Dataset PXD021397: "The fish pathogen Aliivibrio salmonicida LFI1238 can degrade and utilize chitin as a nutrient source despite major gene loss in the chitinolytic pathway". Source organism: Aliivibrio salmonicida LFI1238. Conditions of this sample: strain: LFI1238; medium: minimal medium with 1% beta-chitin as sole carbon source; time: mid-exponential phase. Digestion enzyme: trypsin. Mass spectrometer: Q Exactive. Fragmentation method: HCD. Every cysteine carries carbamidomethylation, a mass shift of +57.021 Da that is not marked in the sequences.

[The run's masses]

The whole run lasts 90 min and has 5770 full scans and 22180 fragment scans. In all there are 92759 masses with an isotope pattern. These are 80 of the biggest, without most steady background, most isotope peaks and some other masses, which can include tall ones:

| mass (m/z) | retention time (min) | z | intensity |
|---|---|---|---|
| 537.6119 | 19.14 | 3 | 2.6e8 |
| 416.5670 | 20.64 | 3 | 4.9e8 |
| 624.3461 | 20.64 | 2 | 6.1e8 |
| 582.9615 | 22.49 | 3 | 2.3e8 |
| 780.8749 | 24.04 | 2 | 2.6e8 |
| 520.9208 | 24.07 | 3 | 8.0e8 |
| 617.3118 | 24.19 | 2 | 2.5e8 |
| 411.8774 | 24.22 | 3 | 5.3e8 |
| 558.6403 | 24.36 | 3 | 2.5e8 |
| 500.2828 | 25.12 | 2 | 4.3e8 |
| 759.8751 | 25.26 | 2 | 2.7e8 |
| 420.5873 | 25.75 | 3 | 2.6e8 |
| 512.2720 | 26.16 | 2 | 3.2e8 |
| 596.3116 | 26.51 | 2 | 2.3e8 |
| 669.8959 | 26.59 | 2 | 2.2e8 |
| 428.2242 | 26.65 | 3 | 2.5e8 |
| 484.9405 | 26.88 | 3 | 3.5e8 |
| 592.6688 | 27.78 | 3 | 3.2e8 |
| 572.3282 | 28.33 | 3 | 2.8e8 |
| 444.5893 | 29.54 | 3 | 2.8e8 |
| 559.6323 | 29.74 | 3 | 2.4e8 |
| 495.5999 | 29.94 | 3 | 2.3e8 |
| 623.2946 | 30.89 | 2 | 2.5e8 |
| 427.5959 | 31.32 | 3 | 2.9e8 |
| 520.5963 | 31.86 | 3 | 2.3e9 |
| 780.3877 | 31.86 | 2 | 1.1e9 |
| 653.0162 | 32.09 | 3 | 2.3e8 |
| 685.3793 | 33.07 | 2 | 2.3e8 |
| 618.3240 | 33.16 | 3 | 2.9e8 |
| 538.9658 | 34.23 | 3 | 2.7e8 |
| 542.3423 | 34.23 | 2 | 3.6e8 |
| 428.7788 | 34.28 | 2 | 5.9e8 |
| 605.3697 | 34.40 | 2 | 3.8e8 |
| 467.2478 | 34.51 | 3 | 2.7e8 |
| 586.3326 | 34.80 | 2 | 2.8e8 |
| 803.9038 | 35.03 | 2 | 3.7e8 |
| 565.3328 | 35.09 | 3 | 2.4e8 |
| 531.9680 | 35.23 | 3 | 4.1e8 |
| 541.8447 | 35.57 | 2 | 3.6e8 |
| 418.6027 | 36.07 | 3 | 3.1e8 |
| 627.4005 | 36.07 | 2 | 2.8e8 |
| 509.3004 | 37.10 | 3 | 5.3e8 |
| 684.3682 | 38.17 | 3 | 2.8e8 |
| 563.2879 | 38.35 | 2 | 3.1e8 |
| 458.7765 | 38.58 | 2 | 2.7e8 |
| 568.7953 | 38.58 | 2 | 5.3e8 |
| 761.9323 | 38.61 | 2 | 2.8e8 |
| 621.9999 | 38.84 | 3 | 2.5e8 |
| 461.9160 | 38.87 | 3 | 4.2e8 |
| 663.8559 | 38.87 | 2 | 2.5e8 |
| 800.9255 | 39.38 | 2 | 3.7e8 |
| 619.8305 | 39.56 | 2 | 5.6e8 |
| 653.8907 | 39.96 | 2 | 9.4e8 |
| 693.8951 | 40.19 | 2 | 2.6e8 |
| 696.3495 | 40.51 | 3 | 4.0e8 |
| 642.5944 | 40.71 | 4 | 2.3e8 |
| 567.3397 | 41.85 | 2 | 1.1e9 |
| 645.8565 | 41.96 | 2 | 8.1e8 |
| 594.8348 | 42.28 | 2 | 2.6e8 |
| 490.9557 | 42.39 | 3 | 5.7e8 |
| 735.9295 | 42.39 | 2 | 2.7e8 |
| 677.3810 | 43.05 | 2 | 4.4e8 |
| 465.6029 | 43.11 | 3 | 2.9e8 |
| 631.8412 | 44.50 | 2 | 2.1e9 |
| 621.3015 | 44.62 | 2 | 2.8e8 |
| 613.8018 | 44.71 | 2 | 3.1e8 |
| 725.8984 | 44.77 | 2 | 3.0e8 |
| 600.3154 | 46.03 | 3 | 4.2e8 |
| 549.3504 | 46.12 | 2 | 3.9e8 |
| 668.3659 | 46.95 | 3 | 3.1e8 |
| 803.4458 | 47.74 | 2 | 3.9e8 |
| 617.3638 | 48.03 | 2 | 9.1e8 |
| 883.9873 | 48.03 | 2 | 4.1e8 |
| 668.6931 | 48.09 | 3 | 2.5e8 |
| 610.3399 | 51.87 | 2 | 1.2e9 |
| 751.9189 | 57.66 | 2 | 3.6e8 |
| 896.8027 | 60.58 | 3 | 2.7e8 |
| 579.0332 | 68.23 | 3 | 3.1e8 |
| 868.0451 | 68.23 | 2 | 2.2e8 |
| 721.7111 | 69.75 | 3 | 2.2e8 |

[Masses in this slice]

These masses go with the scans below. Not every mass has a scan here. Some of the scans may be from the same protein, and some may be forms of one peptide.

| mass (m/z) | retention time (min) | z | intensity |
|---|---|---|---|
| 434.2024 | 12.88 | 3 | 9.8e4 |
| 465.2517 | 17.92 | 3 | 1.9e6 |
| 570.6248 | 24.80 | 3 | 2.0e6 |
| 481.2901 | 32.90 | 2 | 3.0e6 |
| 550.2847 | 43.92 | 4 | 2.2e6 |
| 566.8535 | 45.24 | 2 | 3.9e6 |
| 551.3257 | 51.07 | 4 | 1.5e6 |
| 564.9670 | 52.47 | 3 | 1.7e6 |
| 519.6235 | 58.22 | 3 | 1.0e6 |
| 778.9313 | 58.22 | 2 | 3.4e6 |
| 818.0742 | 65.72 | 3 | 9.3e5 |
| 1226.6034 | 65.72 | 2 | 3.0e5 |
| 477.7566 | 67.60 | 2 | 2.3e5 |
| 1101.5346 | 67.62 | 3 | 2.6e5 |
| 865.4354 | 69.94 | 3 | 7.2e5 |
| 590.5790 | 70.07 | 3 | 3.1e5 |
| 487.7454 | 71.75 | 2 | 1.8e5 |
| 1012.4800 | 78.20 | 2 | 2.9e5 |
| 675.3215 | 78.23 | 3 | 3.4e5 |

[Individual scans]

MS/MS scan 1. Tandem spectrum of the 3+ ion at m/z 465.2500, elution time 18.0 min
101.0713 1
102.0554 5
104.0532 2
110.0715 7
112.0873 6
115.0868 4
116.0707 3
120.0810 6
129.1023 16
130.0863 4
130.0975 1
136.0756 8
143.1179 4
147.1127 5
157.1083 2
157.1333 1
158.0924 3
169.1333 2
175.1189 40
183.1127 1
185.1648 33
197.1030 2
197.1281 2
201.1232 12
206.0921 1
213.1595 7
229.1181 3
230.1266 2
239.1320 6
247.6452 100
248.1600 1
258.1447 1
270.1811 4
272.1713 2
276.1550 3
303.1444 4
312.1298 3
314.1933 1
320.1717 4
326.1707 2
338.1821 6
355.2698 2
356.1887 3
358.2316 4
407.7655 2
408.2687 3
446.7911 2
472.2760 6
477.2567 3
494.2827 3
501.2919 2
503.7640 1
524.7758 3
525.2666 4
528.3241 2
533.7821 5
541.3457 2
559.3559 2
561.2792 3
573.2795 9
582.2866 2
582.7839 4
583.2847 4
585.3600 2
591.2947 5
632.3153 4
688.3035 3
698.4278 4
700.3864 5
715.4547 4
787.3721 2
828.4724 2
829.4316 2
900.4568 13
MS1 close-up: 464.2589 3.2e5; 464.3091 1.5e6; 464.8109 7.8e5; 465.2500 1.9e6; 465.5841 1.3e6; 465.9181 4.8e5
Shortlist:
1. LVDGRFPDYRR	fairly confident
Ions assigned: 112.0873 imm. R-17, 120.0810 imm. F, 136.0756 imm. Y, 157.1083 y(1)-18, 158.0924 y(1)-17, 175.1189 y(1), 185.1648 a(2), 213.1595 b(2), 239.1320 y(3)-17(2+), 247.6452 y(3)(2+), 314.1933 y(2)-17, 320.1717 internal-YR, 356.1887 y(8)(3+), 477.2567 y(3)-17, 494.2827 y(3), 524.7758 y(8)-18(2+), 525.2666 y(8)-17(2+), 533.7821 y(8)(2+), 582.2866 y(9)-18(2+), 582.7839 y(9)-17(2+), 583.2847 y(9)-17(2+) iso1, 591.2947 y(9)(2+), 632.3153 y(10)-17(2+), 900.4568 b(8)
Probably co-isolated: VEDLPVEK (2+, m/z 464.75): 147.1127 y(1), 229.1181 b(2), 276.1550 y(2), 472.2760 y(4), 585.3600 y(5), 700.3864 y(6), 829.4316 y(7)

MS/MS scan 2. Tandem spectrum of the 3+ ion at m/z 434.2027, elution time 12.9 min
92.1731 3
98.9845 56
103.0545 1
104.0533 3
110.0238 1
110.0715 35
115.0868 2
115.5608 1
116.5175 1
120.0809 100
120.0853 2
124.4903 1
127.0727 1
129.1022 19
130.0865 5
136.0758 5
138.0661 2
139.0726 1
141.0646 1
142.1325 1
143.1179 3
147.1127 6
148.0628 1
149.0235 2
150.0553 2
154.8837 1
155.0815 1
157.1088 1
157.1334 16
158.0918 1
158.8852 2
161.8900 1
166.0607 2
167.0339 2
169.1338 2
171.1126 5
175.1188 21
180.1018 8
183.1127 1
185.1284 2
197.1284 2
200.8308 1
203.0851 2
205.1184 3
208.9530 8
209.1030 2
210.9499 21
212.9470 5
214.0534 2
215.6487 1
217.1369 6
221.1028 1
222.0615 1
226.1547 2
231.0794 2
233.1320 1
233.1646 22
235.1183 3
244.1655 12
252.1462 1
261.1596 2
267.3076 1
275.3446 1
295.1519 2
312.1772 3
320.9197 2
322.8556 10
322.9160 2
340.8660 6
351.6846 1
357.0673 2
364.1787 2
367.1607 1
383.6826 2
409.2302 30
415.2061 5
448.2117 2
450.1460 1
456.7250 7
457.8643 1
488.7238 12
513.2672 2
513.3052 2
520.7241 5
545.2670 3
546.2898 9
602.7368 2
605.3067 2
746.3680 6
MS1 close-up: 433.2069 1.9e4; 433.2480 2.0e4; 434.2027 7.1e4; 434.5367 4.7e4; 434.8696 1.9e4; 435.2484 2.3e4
Shortlist:
1. FLM(ox)M(ox)AEHPHR	confident
Ions assigned: 104.0533 imm. M, 110.0715 imm. H, 120.0809 imm. F, 157.1088 y(1)-18, 158.0918 y(1)-17, 175.1188 y(1), 205.1184 y(3)(2+), 233.1646 a(2), 235.1183 internal-HP, 261.1596 b(2), 295.1519 y(2)-17, 312.1772 y(2), 409.2302 y(3), 488.7238 y(8)-64(2+), 520.7241 y(8)(2+), 546.2898 y(4), 746.3680 y(6)

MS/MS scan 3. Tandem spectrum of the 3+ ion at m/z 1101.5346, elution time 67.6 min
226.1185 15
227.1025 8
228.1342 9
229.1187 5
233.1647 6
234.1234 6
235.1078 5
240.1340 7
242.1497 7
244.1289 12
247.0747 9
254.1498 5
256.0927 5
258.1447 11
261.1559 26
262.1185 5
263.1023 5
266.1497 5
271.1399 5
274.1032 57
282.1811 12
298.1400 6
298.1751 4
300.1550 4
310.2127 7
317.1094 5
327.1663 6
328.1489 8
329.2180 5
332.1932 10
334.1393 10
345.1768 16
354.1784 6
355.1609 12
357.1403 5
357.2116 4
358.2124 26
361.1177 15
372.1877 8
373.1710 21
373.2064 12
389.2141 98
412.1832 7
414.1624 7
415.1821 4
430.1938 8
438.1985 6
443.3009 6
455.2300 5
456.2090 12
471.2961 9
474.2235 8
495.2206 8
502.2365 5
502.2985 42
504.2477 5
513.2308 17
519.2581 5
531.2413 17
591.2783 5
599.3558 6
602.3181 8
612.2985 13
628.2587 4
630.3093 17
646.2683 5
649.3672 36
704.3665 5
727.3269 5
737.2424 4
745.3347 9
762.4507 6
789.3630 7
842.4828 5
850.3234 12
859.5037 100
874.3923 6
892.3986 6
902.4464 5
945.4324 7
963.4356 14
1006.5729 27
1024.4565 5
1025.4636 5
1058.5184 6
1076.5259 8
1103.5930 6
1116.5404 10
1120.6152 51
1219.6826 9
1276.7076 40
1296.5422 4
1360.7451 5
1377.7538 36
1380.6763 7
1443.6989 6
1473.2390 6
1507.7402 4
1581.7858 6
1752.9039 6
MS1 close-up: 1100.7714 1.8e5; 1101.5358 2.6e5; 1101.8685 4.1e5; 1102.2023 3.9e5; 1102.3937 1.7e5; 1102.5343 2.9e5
Shortlist:
1. TGDVTGVDFALGM(ox)SESDNLTGVNFPLFIGANK	confident
Ions assigned: 228.1342 internal-NL, 234.1234 internal-NF-28, 235.1078 internal-DF-28, 240.1340 internal-VTG-18, 242.1497 internal-ALG, 244.1289 y(2)-17, 256.0927 b(3)-18, 258.1447 internal-VTG, 261.1559 y(2), 262.1185 internal-NF, 263.1023 internal-DF, 271.1399 internal-GVN, 274.1032 b(3), 317.1094 internal-SDN, 332.1932 y(3), 334.1393 internal-DFA, 345.1768 a(4), 355.1609 b(4)-18, 357.2116 internal-VTGV, 358.2124 internal-FPL, 372.1877 y(4)-17, 373.1710 b(4), 389.2141 y(4), 430.1938 internal-SDNL, 456.2090 b(5)-18, 471.2961 internal-PLFI, 474.2235 b(5), 502.2985 y(5), 513.2308 b(6)-18, 531.2413 b(6), 599.3558 internal-PLFIGA, 602.3181 a(7), 612.2985 b(7)-18, 630.3093 b(7), 649.3672 y(6), 727.3269 b(8)-18, 745.3347 b(8), 762.4507 y(7), 842.4828 y(8)-17, 859.5037 y(8), 874.3923 b(9)-18, 892.3986 b(9), 945.4324 b(10)-18, 963.4356 b(10), 1006.5729 y(9), 1058.5184 b(11)-18, 1076.5259 b(11), 1103.5930 y(10)-17, 1120.6152 y(10), 1219.6826 y(11), 1276.7076 y(12), 1377.7538 y(13)

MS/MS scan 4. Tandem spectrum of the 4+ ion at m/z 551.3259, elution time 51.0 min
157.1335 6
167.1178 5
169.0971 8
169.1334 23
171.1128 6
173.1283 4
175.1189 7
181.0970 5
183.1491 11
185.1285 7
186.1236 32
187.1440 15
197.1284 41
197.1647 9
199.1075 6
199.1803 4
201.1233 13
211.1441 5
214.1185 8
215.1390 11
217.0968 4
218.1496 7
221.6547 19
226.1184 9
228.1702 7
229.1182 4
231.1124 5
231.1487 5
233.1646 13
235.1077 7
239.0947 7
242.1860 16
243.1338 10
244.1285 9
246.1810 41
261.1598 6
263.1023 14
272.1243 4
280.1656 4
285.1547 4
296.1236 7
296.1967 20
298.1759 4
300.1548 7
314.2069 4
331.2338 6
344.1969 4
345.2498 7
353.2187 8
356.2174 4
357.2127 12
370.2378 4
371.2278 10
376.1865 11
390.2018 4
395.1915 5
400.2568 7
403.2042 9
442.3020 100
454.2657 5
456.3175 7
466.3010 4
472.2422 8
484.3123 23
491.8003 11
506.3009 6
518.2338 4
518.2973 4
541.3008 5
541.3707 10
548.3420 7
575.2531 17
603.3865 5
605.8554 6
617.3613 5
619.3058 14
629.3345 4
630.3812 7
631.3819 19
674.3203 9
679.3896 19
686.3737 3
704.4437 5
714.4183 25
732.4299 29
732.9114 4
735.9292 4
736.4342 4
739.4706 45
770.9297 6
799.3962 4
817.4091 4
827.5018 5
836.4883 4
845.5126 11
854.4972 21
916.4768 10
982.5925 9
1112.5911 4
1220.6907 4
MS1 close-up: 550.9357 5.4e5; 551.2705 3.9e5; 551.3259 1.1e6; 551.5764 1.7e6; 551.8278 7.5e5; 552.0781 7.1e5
Shortlist:
1. KLEIFTIFDIKDPTVPVVK	confident
Ions assigned: 169.1334 internal-VP-28, 171.1128 internal-PT-28, 173.1283 y(3)(2+), 181.0970 internal-PT-18, 187.1440 internal-TI-28, 197.1284 internal-VP, 199.1075 internal-PT, 201.1233 internal-TV, 215.1390 internal-TI, 221.6547 y(4)(2+), 228.1702 y(2)-18, 229.1182 internal-DI, 235.1077 internal-FD-28, 242.1860 b(2), 243.1338 internal-LE, 244.1285 internal-KD, 246.1810 y(2), 263.1023 internal-FD, 280.1656 internal-PTV-18, 296.1967 internal-VPV, 298.1759 internal-PTV, 345.2498 y(3), 353.2187 b(3)-18, 356.2174 internal-LEI, 357.2127 internal-DIK, 370.2378 y(7)(2+), 371.2278 b(3), 376.1865 internal-IFD, 390.2018 internal-EIF, 442.3020 y(4), 454.2657 internal-IKDP, 456.3175 a(4), 466.3010 b(4)-18, 472.2422 internal-DIKD, 484.3123 b(4), 491.8003 y(9)(2+), 541.3707 y(5), 548.3420 y(10)(2+), 603.3865 a(5), 605.8554 y(11)(2+), 631.3819 b(5), 679.3896 y(12)(2+), 714.4183 b(6)-18, 732.4299 b(6), 735.9292 y(13)(2+), 736.4342 y(13)(2+) iso1, 739.4706 y(7), 827.5018 b(7)-18, 836.4883 y(8)-18, 845.5126 b(7), 854.4972 y(8), 982.5925 y(9), 1220.6907 b(10)
Probably co-isolated: IFSFTALTVVGDGNGR (3+, m/z 551.96): 175.1189 y(1), 261.1598 b(2), 403.2042 y(4), 518.2338 y(5), 575.2531 y(6), 674.3203 y(7)

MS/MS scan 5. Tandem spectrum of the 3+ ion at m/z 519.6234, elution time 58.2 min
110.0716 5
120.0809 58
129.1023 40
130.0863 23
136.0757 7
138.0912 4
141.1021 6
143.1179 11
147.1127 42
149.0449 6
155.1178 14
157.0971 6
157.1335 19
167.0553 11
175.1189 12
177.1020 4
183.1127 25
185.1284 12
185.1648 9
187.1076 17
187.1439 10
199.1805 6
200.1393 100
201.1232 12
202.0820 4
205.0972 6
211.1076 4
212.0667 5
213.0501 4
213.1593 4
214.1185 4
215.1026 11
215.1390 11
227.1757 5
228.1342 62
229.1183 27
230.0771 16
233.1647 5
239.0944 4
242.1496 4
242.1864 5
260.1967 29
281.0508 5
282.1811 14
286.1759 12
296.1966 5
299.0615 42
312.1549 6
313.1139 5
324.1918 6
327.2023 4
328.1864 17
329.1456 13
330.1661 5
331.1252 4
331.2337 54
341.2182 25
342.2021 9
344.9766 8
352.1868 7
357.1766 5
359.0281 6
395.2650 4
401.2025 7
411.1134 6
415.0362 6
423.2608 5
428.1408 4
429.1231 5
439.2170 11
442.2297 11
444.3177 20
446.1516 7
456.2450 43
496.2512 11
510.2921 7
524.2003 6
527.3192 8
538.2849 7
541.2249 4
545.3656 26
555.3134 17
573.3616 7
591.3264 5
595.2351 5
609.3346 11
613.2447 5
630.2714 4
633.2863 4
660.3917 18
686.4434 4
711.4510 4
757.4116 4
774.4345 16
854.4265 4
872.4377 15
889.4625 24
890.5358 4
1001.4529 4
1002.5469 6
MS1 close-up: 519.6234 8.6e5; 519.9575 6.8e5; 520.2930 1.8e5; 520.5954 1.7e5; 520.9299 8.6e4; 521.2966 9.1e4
Shortlist:
1. NLLDVLDNDTIALK	confident
Ions assigned: 129.1023 y(1)-18, 130.0863 y(1)-17, 147.1127 y(1), 157.1335 internal-IA-28, 185.1284 internal-IA, 185.1648 internal-VL-28, 187.1076 internal-DV-28, 187.1439 internal-TI-28, 199.1805 internal-LL-28, 200.1393 a(2), 201.1232 internal-LD-28, 202.0820 internal-DN-28, 211.1076 b(2)-17, 213.1593 internal-VL, 215.1026 internal-DV, 215.1390 internal-TI, 227.1757 internal-LL, 228.1342 b(2), 229.1183 internal-LD, 230.0771 internal-DN, 242.1864 y(2)-18, 260.1967 y(2), 286.1759 internal-TIA, 312.1549 internal-DTI-18, 313.1139 internal-NDT-18, 324.1918 b(3)-17, 328.1864 internal-LDV, 330.1661 internal-DTI, 331.1252 internal-NDT, 331.2337 y(3), 341.2182 b(3), 342.2021 internal-LLD, 401.2025 internal-DTIA, 439.2170 b(4)-17, 442.2297 internal-VLDN, 444.3177 y(4), 446.1516 internal-DNDT, 456.2450 b(4), 527.3192 a(5), 538.2849 b(5)-17, 545.3656 y(5), 555.3134 b(5), 660.3917 y(6), 757.4116 y(7)-17, 774.4345 y(7), 872.4377 y(8)-17, 889.4625 y(8), 1002.5469 y(9)

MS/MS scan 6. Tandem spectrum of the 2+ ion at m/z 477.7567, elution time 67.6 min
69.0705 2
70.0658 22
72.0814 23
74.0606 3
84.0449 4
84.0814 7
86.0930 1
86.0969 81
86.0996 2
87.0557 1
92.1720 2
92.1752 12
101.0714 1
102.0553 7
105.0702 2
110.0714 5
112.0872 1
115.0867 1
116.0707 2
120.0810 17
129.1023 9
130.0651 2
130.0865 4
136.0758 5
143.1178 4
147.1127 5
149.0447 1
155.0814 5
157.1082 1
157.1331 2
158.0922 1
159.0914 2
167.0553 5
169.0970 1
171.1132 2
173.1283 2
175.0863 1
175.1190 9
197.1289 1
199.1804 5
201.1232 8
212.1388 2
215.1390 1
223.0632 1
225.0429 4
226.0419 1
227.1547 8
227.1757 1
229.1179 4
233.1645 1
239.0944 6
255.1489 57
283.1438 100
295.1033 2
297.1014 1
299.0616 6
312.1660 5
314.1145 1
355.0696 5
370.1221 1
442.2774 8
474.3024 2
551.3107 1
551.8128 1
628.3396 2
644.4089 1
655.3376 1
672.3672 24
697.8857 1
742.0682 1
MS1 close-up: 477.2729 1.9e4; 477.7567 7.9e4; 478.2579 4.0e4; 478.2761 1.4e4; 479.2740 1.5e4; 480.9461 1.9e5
Shortlist: no peptide assigned

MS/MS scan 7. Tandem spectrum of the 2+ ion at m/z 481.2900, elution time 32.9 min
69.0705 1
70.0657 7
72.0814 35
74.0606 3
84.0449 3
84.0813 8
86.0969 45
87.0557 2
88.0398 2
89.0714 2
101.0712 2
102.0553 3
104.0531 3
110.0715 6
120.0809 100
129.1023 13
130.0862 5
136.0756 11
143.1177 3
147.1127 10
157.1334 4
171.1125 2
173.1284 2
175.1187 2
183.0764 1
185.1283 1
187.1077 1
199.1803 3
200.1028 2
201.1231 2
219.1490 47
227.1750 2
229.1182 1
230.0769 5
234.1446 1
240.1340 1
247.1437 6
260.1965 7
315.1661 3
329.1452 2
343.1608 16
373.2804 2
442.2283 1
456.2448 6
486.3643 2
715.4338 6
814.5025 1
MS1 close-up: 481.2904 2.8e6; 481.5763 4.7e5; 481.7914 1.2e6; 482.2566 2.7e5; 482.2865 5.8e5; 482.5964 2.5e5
Shortlist:
1. FVNDLIIK	confident
Ions assigned: 72.0814 imm. V, 84.0813 imm. K-17, 86.0969 imm. L/I, 87.0557 imm. N, 88.0398 imm. D, 120.0809 imm. F, 129.1023 y(1)-18, 130.0862 y(1)-17, 147.1127 y(1), 199.1803 internal-LI-28, 201.1231 internal-DL-28, 219.1490 a(2), 227.1750 internal-LI, 229.1182 internal-DL, 230.0769 internal-ND, 247.1437 b(2), 260.1965 y(2), 329.1452 internal-VND, 343.1608 internal-NDL, 373.2804 y(3), 442.2283 internal-VNDL, 456.2448 internal-NDLI, 486.3643 y(4), 715.4338 y(6), 814.5025 y(7)

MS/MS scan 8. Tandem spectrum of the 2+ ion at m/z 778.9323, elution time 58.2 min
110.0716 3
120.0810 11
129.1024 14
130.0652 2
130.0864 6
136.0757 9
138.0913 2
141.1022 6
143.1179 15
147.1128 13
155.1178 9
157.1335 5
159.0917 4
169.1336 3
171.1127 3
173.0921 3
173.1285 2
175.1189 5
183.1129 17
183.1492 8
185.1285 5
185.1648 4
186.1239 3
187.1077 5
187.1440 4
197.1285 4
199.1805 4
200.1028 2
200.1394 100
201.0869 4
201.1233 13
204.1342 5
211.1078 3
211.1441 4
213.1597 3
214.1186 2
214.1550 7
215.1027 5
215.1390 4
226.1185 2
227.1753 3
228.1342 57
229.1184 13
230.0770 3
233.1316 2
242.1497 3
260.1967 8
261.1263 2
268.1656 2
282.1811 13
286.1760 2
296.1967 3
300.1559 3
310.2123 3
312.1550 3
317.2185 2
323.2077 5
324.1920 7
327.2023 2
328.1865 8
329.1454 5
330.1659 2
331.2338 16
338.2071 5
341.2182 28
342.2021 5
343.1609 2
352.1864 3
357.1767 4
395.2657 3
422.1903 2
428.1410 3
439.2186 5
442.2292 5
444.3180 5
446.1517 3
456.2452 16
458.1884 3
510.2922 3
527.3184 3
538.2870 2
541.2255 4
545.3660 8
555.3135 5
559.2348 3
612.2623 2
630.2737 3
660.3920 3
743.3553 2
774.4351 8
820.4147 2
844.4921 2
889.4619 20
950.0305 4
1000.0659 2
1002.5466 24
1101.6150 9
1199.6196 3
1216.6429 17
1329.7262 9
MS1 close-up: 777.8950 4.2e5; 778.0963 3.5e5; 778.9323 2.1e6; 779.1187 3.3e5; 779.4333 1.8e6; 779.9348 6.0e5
The same neutral mass as scan 5, at another charge and at about the same time. Recurring here: scan 5's y(2), y(3), y(4), y(5), y(6), y(7), y(8) and y(9).
Shortlist:
1. NLLDVLDNDTIALK	confident
Ions assigned: 129.1024 y(1)-18, 130.0864 y(1)-17, 147.1128 y(1), 157.1335 internal-IA-28, 185.1285 internal-IA, 185.1648 internal-VL-28, 187.1077 internal-DV-28, 187.1440 internal-TI-28, 197.1285 internal-TI-18, 199.1805 internal-LL-28, 200.1394 a(2), 201.1233 internal-LD-28, 211.1078 b(2)-17, 213.1597 internal-VL, 215.1027 internal-DV, 215.1390 internal-TI, 227.1753 internal-LL, 228.1342 b(2), 229.1184 internal-LD, 230.0770 internal-DN, 260.1967 y(2), 268.1656 internal-TIA-18, 286.1760 internal-TIA, 312.1550 internal-DTI-18, 323.2077 b(3)-18, 324.1920 b(3)-17, 328.1865 internal-LDV, 330.1659 internal-DTI, 331.2338 y(3), 341.2182 b(3), 342.2021 internal-LLD, 343.1609 internal-LDN, 439.2186 b(4)-17, 442.2292 internal-VLDN, 444.3180 y(4), 446.1517 internal-DNDT, 456.2452 b(4), 458.1884 internal-LDND, 527.3184 a(5), 538.2870 b(5)-17, 545.3660 y(5), 555.3135 b(5), 660.3920 y(6), 774.4351 y(7), 889.4619 y(8), 1002.5466 y(9), 1101.6150 y(10), 1199.6196 y(11)-17, 1216.6429 y(11), 1329.7262 y(12)

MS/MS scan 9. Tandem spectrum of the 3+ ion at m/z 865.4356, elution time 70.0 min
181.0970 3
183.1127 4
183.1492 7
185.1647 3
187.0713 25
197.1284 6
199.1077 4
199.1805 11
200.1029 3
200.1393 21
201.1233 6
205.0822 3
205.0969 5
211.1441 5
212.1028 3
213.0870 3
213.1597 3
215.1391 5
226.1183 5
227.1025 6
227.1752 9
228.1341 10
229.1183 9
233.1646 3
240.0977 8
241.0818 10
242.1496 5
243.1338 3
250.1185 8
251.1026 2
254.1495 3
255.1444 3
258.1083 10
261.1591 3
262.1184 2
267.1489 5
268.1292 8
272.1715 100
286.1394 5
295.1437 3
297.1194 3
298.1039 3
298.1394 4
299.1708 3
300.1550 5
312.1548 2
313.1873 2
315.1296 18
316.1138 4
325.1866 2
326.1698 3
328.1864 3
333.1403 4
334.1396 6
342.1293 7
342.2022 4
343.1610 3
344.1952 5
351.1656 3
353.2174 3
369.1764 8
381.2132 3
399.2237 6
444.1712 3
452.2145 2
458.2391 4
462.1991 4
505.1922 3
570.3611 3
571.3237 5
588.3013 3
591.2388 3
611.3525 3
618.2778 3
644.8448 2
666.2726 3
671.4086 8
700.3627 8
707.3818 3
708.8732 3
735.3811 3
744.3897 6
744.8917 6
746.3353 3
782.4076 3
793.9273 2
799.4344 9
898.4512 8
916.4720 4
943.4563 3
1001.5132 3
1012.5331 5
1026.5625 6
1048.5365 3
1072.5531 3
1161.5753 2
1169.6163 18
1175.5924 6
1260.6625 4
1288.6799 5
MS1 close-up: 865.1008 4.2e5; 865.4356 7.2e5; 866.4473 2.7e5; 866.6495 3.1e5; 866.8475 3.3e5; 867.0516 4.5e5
Shortlist:
1. LLTNKTPEDYLQAVEVIFGEQEG as its M+1 isotope	fairly confident
Ions assigned: 187.0713 y(2)-18, 199.1805 a(2), 205.0822 y(2), 227.1752 b(2), 299.1708 internal-QAV, 300.1550 internal-AVE, 313.1873 internal-LQA, 315.1296 y(3)-18, 316.1138 y(3)-17, 328.1864 internal-VEV, 333.1403 y(3), 334.1396 internal-FGE, 342.1293 internal-PED, 342.2022 internal-EVI, 344.1952 internal-TNK, 399.2237 internal-AVEV, 444.1712 y(4)-18, 462.1991 internal-FGEQ, 505.1922 internal-PEDY, 570.3611 b(5), 588.3013 b(10)(2+), 618.2778 internal-PEDYL, 644.8448 b(11)(2+), 666.2726 y(6), 671.4086 b(6), 700.3627 b(12)-17(2+), 708.8732 b(12)(2+), 735.3811 b(13)-18(2+), 744.3897 b(13)(2+), 744.8917 b(13)(2+) iso1, 746.3353 internal-PEDYLQ, 793.9273 b(14)(2+), 1012.5331 b(9), 1175.5924 b(10), 1288.6799 b(11)

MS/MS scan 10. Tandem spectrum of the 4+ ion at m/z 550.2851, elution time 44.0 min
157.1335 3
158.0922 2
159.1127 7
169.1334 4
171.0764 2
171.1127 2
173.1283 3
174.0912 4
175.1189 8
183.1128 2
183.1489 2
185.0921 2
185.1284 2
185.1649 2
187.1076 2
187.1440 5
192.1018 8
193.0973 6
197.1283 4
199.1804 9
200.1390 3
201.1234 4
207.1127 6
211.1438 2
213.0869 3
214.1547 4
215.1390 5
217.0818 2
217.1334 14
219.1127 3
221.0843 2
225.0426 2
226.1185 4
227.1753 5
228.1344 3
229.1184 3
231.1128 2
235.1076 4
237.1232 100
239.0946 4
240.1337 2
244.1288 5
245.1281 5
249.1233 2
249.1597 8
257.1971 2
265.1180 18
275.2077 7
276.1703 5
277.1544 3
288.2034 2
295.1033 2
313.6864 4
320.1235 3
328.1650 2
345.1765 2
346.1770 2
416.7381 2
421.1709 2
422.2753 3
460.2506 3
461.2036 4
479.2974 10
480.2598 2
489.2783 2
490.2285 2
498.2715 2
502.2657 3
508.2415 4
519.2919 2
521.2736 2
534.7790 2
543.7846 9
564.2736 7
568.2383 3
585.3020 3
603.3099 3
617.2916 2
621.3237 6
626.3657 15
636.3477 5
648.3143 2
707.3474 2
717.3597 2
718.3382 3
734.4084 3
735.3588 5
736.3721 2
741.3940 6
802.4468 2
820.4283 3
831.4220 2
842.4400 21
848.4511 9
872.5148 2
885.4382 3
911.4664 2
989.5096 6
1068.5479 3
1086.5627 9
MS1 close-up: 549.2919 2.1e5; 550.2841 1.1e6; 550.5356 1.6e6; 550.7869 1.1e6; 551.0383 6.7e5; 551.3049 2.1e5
Shortlist:
1. TYLTDKYLNPFTDFGFKK	confident
Ions assigned: 187.1440 internal-LT-28, 197.1283 internal-LT-18, 200.1390 internal-LN-28, 215.1390 internal-LT, 217.0818 internal-TD, 217.1334 internal-PF-28, 228.1344 internal-LN, 231.1128 internal-FT-18, 237.1232 a(2), 244.1288 internal-DK, 245.1281 internal-PF, 249.1233 internal-FT, 249.1597 internal-YL-28, 257.1971 y(2)-18, 265.1180 b(2), 275.2077 y(2), 276.1703 internal-FK, 277.1544 internal-YL, 313.6864 y(5)(2+), 320.1235 internal-DFG, 328.1650 internal-PFT-18, 345.1765 internal-TDK, 346.1770 internal-PFT, 421.1709 internal-TDFG, 422.2753 y(3), 461.2036 internal-PFTD, 479.2974 y(4), 480.2598 internal-FGFK, 508.2415 internal-TDKY, 519.2919 internal-KYLN, 534.7790 y(9)-18(2+), 543.7846 y(9)(2+), 626.3657 y(5), 741.3940 y(6), 842.4400 y(7), 885.4382 b(7), 989.5096 y(8), 1068.5479 y(9)-18, 1086.5627 y(9)

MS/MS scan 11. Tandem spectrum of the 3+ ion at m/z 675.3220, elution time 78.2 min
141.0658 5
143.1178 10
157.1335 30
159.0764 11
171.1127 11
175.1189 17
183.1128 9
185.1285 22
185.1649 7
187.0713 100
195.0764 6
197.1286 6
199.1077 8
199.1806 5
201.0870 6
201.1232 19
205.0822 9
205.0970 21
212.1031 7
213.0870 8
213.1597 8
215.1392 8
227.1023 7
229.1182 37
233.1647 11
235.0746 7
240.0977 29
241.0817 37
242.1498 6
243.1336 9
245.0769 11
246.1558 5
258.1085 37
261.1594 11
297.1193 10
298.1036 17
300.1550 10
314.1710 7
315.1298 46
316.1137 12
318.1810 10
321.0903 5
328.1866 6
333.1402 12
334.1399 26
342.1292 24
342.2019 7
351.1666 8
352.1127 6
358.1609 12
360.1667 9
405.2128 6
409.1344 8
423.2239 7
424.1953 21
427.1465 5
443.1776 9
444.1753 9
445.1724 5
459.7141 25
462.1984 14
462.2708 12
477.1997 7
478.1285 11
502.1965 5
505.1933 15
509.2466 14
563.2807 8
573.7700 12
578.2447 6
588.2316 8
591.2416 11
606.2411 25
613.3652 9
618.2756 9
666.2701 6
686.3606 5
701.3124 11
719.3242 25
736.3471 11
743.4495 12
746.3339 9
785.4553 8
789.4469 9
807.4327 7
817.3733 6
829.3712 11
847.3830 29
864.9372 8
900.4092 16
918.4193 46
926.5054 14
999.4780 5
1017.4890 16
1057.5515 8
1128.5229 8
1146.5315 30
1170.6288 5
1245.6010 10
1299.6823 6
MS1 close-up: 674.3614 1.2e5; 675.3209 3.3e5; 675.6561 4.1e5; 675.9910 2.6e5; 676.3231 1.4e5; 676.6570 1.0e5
Shortlist:
1. TPEDYLQAVEVIFGEQEG	confident
Ions assigned: 171.1127 a(2), 187.0713 y(2)-18, 199.1077 b(2), 205.0822 y(2), 300.1550 a(3), 315.1298 y(3)-18, 316.1137 y(3)-17, 318.1810 internal-IFG, 328.1866 internal-VEV, 333.1402 y(3), 334.1399 internal-FGE, 342.1292 internal-PED, 342.2019 internal-EVI, 405.2128 internal-YLQ, 443.1776 b(4), 444.1753 y(4)-18, 462.1984 internal-FGEQ, 505.1933 internal-PEDY, 578.2447 a(5), 588.2316 b(5)-18, 606.2411 b(5), 618.2756 internal-PEDYL, 666.2701 y(6), 701.3124 b(6)-18, 719.3242 b(6), 746.3339 internal-PEDYLQ, 829.3712 b(7)-18, 847.3830 b(7), 900.4092 b(8)-18, 918.4193 b(8), 999.4780 b(9)-18, 1017.4890 b(9), 1128.5229 b(10)-18, 1146.5315 b(10), 1245.6010 b(11)
Probably co-isolated: ALLDEIAELMHILASTER (3+, m/z 675.70): 175.1189 y(1), 185.1285 b(2), 563.2807 y(5), 789.4469 y(7), 926.5054 y(8), 1057.5515 y(9), 1170.6288 y(10)

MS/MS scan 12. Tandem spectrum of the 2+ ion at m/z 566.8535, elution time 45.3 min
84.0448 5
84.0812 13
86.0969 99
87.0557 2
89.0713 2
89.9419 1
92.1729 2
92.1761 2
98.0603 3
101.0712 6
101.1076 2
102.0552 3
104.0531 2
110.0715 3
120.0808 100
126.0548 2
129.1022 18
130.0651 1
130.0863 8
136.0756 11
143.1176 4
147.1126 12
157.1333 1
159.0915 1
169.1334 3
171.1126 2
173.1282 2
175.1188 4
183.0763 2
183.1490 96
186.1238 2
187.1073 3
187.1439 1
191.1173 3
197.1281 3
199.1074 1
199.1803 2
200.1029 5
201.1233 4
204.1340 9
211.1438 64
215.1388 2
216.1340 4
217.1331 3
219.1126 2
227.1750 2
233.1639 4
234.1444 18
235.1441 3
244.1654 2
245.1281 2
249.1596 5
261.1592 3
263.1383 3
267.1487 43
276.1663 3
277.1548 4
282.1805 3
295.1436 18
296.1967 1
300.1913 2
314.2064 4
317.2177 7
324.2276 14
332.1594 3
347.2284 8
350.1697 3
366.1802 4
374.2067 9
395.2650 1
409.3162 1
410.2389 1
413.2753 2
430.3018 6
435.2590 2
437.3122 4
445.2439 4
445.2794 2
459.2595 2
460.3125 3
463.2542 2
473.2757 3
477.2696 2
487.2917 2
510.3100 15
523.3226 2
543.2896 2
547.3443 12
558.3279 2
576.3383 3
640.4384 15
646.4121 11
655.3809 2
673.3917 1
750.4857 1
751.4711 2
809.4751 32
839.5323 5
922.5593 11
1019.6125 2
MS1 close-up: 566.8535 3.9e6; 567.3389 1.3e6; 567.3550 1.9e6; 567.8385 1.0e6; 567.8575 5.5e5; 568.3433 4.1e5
Shortlist:
1. LPIYVSLLSK	confident
Ions assigned: 84.0812 imm. K-17, 86.0969 imm. L/I, 101.1076 imm. K, 129.1022 y(1)-18, 130.0863 y(1)-17, 136.0756 imm. Y, 147.1126 y(1), 173.1282 internal-SL-28, 183.1490 a(2), 187.1073 internal-VS, 199.1803 internal-LL-28, 201.1233 internal-SL, 211.1438 b(2), 216.1340 y(2)-18, 227.1750 internal-LL, 234.1444 y(2), 235.1441 internal-YV-28, 249.1596 internal-IY-28, 263.1383 internal-YV, 277.1548 internal-IY, 282.1805 internal-VSL-18, 296.1967 internal-SLL-18, 300.1913 internal-VSL, 314.2064 internal-SLL, 324.2276 b(3), 332.1594 internal-YVS-18, 347.2284 y(3), 350.1697 internal-YVS, 374.2067 internal-PIY, 413.2753 internal-VSLL, 460.3125 y(4), 463.2542 internal-IYVS, 473.2757 internal-PIYV, 487.2917 b(4), 510.3100 y(9)(2+), 547.3443 y(5), 646.4121 y(6), 655.3809 b(6)-18, 673.3917 b(6), 809.4751 y(7), 922.5593 y(8), 1019.6125 y(9)
Probably co-isolated: FFAQPILLGK (2+, m/z 567.34): 204.1340 y(2), 295.1436 b(2), 317.2177 y(3), 366.1802 b(3), 430.3018 y(4), 640.4384 y(6), 839.5323 y(8)

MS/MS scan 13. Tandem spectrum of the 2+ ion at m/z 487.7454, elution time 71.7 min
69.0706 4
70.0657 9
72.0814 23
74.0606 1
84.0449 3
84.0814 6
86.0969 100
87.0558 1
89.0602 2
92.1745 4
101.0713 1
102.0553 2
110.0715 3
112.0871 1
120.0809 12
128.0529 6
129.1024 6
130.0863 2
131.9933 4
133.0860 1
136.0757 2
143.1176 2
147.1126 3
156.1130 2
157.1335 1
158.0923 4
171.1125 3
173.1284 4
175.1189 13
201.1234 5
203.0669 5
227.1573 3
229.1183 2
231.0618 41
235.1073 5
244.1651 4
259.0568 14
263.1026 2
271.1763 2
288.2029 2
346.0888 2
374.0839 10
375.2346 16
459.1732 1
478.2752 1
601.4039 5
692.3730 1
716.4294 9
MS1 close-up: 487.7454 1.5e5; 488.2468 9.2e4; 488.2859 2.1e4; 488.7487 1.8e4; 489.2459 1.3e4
Shortlist: none found

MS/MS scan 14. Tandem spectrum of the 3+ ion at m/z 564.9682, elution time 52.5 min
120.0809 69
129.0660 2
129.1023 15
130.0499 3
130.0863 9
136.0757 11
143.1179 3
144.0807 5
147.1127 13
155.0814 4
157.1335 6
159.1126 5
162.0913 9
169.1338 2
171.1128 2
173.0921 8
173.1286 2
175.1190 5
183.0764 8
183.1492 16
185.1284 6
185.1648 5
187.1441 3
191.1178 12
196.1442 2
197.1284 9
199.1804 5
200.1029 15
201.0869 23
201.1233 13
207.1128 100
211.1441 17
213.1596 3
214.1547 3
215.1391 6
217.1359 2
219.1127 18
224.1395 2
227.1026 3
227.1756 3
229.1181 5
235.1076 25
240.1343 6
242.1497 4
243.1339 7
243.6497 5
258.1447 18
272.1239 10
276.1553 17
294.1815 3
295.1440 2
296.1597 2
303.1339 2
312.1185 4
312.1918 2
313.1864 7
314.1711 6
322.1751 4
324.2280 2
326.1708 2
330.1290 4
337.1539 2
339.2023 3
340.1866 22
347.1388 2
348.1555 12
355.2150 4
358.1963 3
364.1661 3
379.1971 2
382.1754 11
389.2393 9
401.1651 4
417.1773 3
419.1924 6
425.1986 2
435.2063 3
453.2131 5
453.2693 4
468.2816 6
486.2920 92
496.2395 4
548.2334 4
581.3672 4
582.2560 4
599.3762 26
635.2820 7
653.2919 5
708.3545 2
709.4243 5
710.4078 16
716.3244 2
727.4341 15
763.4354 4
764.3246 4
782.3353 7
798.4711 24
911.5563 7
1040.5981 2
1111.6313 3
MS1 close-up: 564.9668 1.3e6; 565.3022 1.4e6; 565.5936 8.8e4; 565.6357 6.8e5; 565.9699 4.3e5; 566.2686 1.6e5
Shortlist:
1. SFFAEAELAQLPLEK	confident
Ions assigned: 120.0809 imm. F, 129.1023 y(1)-18, 130.0863 y(1)-17, 147.1127 y(1), 157.1335 internal-LA-28, 173.0921 internal-AE-28, 183.0764 internal-AE-18, 183.1492 internal-LP-28, 185.1284 internal-LA, 191.1178 internal-FA-28, 200.1029 internal-AQ, 201.0869 internal-AE, 207.1128 a(2), 211.1441 internal-LP, 214.1547 internal-QL-28, 215.1391 internal-EL-28, 219.1127 internal-FA, 235.1076 b(2), 242.1497 internal-QL, 243.1339 internal-EL, 243.6497 y(4)(2+), 258.1447 y(2)-18, 272.1239 internal-AEA, 276.1553 y(2), 295.1440 internal-FF, 296.1597 internal-AEL-18, 312.1185 internal-EAE-18, 313.1864 internal-LAQ, 314.1711 internal-AEL, 322.1751 internal-PLE-18, 324.2280 internal-LPL, 330.1290 internal-EAE, 339.2023 internal-QLP, 340.1866 internal-PLE, 348.1555 internal-FAE, 355.2150 y(6)-18(2+), 364.1661 b(3)-18, 382.1754 b(3), 389.2393 y(3), 401.1651 internal-AEAE, 419.1924 internal-FAEA, 435.2063 b(4)-18, 453.2131 b(4), 453.2693 internal-LPLE, 468.2816 y(4)-18, 486.2920 y(4), 581.3672 y(5)-18, 582.2560 b(5), 599.3762 y(5), 635.2820 b(6)-18, 653.2919 b(6), 709.4243 y(6)-18, 710.4078 y(6)-17, 727.4341 y(6), 764.3246 b(7)-18, 782.3353 b(7), 798.4711 y(7), 911.5563 y(8), 1040.5981 y(9), 1111.6313 y(10)

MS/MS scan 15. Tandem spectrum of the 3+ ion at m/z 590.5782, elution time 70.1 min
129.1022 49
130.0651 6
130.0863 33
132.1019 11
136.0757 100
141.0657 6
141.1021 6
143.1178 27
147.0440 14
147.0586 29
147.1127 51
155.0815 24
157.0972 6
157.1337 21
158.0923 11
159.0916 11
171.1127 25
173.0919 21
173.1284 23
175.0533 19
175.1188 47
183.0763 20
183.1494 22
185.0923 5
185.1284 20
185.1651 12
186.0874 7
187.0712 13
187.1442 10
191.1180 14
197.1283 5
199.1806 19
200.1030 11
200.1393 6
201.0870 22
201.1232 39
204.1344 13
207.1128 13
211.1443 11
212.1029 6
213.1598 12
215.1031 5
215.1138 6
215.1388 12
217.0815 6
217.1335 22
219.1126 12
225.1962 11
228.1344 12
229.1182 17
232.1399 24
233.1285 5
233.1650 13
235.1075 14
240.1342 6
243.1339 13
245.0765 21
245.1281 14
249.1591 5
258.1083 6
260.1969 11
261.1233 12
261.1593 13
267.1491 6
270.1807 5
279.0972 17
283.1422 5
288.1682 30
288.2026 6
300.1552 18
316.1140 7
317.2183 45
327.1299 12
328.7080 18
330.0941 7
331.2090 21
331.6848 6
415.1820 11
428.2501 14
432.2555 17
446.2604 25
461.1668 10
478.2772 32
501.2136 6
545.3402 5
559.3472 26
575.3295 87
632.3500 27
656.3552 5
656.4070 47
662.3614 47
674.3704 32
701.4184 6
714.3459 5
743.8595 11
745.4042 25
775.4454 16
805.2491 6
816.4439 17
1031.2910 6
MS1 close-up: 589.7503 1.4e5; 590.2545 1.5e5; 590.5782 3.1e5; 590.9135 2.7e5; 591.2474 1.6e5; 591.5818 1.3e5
Shortlist: unidentified

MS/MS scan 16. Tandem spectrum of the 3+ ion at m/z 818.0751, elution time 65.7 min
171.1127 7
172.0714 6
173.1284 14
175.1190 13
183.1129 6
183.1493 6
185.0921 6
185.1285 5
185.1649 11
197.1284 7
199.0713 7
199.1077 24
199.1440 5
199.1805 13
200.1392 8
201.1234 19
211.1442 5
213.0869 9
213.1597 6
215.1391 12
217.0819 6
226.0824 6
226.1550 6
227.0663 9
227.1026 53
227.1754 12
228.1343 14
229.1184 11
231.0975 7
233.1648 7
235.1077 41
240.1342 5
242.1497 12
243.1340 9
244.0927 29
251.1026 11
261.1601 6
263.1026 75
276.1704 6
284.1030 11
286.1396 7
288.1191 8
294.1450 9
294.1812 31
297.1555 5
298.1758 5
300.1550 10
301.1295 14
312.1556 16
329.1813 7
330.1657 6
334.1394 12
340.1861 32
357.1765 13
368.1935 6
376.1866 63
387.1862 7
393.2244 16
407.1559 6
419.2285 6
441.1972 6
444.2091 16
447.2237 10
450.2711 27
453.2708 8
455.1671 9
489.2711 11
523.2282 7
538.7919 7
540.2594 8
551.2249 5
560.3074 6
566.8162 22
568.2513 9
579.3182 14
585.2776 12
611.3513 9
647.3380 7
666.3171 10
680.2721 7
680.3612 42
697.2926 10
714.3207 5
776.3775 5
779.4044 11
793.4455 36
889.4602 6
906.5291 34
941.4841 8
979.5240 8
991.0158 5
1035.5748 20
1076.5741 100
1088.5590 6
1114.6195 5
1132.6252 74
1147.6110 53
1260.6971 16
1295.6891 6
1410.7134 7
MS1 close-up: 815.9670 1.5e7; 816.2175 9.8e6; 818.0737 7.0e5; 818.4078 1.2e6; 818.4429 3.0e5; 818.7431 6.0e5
Shortlist:
1. GNWNLESLQDYPELLTEGVFK	confident
Ions assigned: 172.0714 b(2), 197.1284 y(3)(2+), 276.1704 y(2)-18, 286.1396 internal-EGV, 288.1191 internal-TEG, 294.1812 y(2), 312.1556 internal-LES-18, 329.1813 internal-SLQ, 330.1657 internal-LES, 340.1861 internal-PEL, 357.1765 internal-NLE, 387.1862 internal-TEGV, 407.1559 internal-QDY, 444.2091 internal-NLES, 450.2711 y(4), 453.2708 internal-PELL, 455.1671 b(4)-17, 566.8162 y(10)(2+), 568.2513 b(5)-17, 579.3182 y(5), 585.2776 b(5), 680.3612 y(6), 697.2926 b(6)-17, 714.3207 b(6), 793.4455 y(7), 906.5291 y(8), 991.0158 y(17)(2+), 1035.5748 y(9), 1114.6195 y(10)-18, 1132.6252 y(10), 1295.6891 y(11), 1410.7134 y(12)

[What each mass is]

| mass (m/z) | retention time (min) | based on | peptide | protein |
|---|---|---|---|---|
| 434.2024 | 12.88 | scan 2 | FLM(ox)M(ox)AEHPHR | astA |
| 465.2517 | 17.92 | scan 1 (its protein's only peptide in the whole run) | LVDGRFPDYRR | dnaN (rests on one peptide) |
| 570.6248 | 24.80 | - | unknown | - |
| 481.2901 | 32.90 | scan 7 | FVNDLIIK | Uncharacterized protein (B6EPC0) |
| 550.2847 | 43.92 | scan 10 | TYLTDKYLNPFTDFGFKK | Transposase (B6EHE8) |
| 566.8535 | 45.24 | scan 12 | LPIYVSLLSK | astA |
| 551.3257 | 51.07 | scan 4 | KLEIFTIFDIKDPTVPVVK | Uncharacterized protein (B6EPC0) |
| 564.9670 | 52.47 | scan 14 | SFFAEAELAQLPLEK | Transposase (B6EHE8) |
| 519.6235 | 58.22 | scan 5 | NLLDVLDNDTIALK | Transposase (B6EHE8) |
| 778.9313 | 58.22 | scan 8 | NLLDVLDNDTIALK | Transposase (B6EHE8) |
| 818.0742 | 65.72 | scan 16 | GNWNLESLQDYPELLTEGVFK | Transposase (B6EHE8) |
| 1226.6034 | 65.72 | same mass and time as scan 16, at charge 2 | GNWNLESLQDYPELLTEGVFK | Transposase (B6EHE8) |
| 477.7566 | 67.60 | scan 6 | unknown | - |
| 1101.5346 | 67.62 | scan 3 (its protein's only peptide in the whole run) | TGDVTGVDFALGM(ox)SESDNLTGVNFPLFIGANK | Exported protein (B6EK80) (rests on one peptide) |
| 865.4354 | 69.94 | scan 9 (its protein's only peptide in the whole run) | LLTNKTPEDYLQAVEVIFGEQEG as its M+1 isotope | DNA-binding transcriptional repressor CapW winged helix-turn-helix domain-containing protein (B6ET01) (rests on one peptide) |
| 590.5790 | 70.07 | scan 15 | unknown | - |
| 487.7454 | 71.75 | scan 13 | unknown | - |
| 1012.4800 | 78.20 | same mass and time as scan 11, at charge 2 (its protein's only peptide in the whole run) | TPEDYLQAVEVIFGEQEG | DNA-binding transcriptional repressor CapW winged helix-turn-helix domain-containing protein (B6ET01) (rests on one peptide) |
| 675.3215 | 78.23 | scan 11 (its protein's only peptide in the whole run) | TPEDYLQAVEVIFGEQEG | DNA-binding transcriptional repressor CapW winged helix-turn-helix domain-containing protein (B6ET01) (rests on one peptide) |

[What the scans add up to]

- Scans 2 and 12: 2 peptides of Arginine N-succinyltransferase (astA, B6EML4). These scans cover residues 147-156 and 212-221 of its 339 residues.
- Scans 4 and 7: 2 peptides of Uncharacterized protein (VSAL_I0163, B6EPC0). These scans cover residues 136-143 and 158-176 of its 333 residues.
- Scans 5, 8, 10, 14 and 16: 4 peptides of Transposase (VSAL_I3043, B6EHE8). These scans cover residues 2-19, 79-114 and 162-175 of its 187 residues.
- Scans 9 and 11: 2 peptides of DNA-binding transcriptional repressor CapW winged helix-turn-helix domain-containing protein (VSAL_p840_30, B6ET01). These scans cover residues 74-96 of its 96 residues.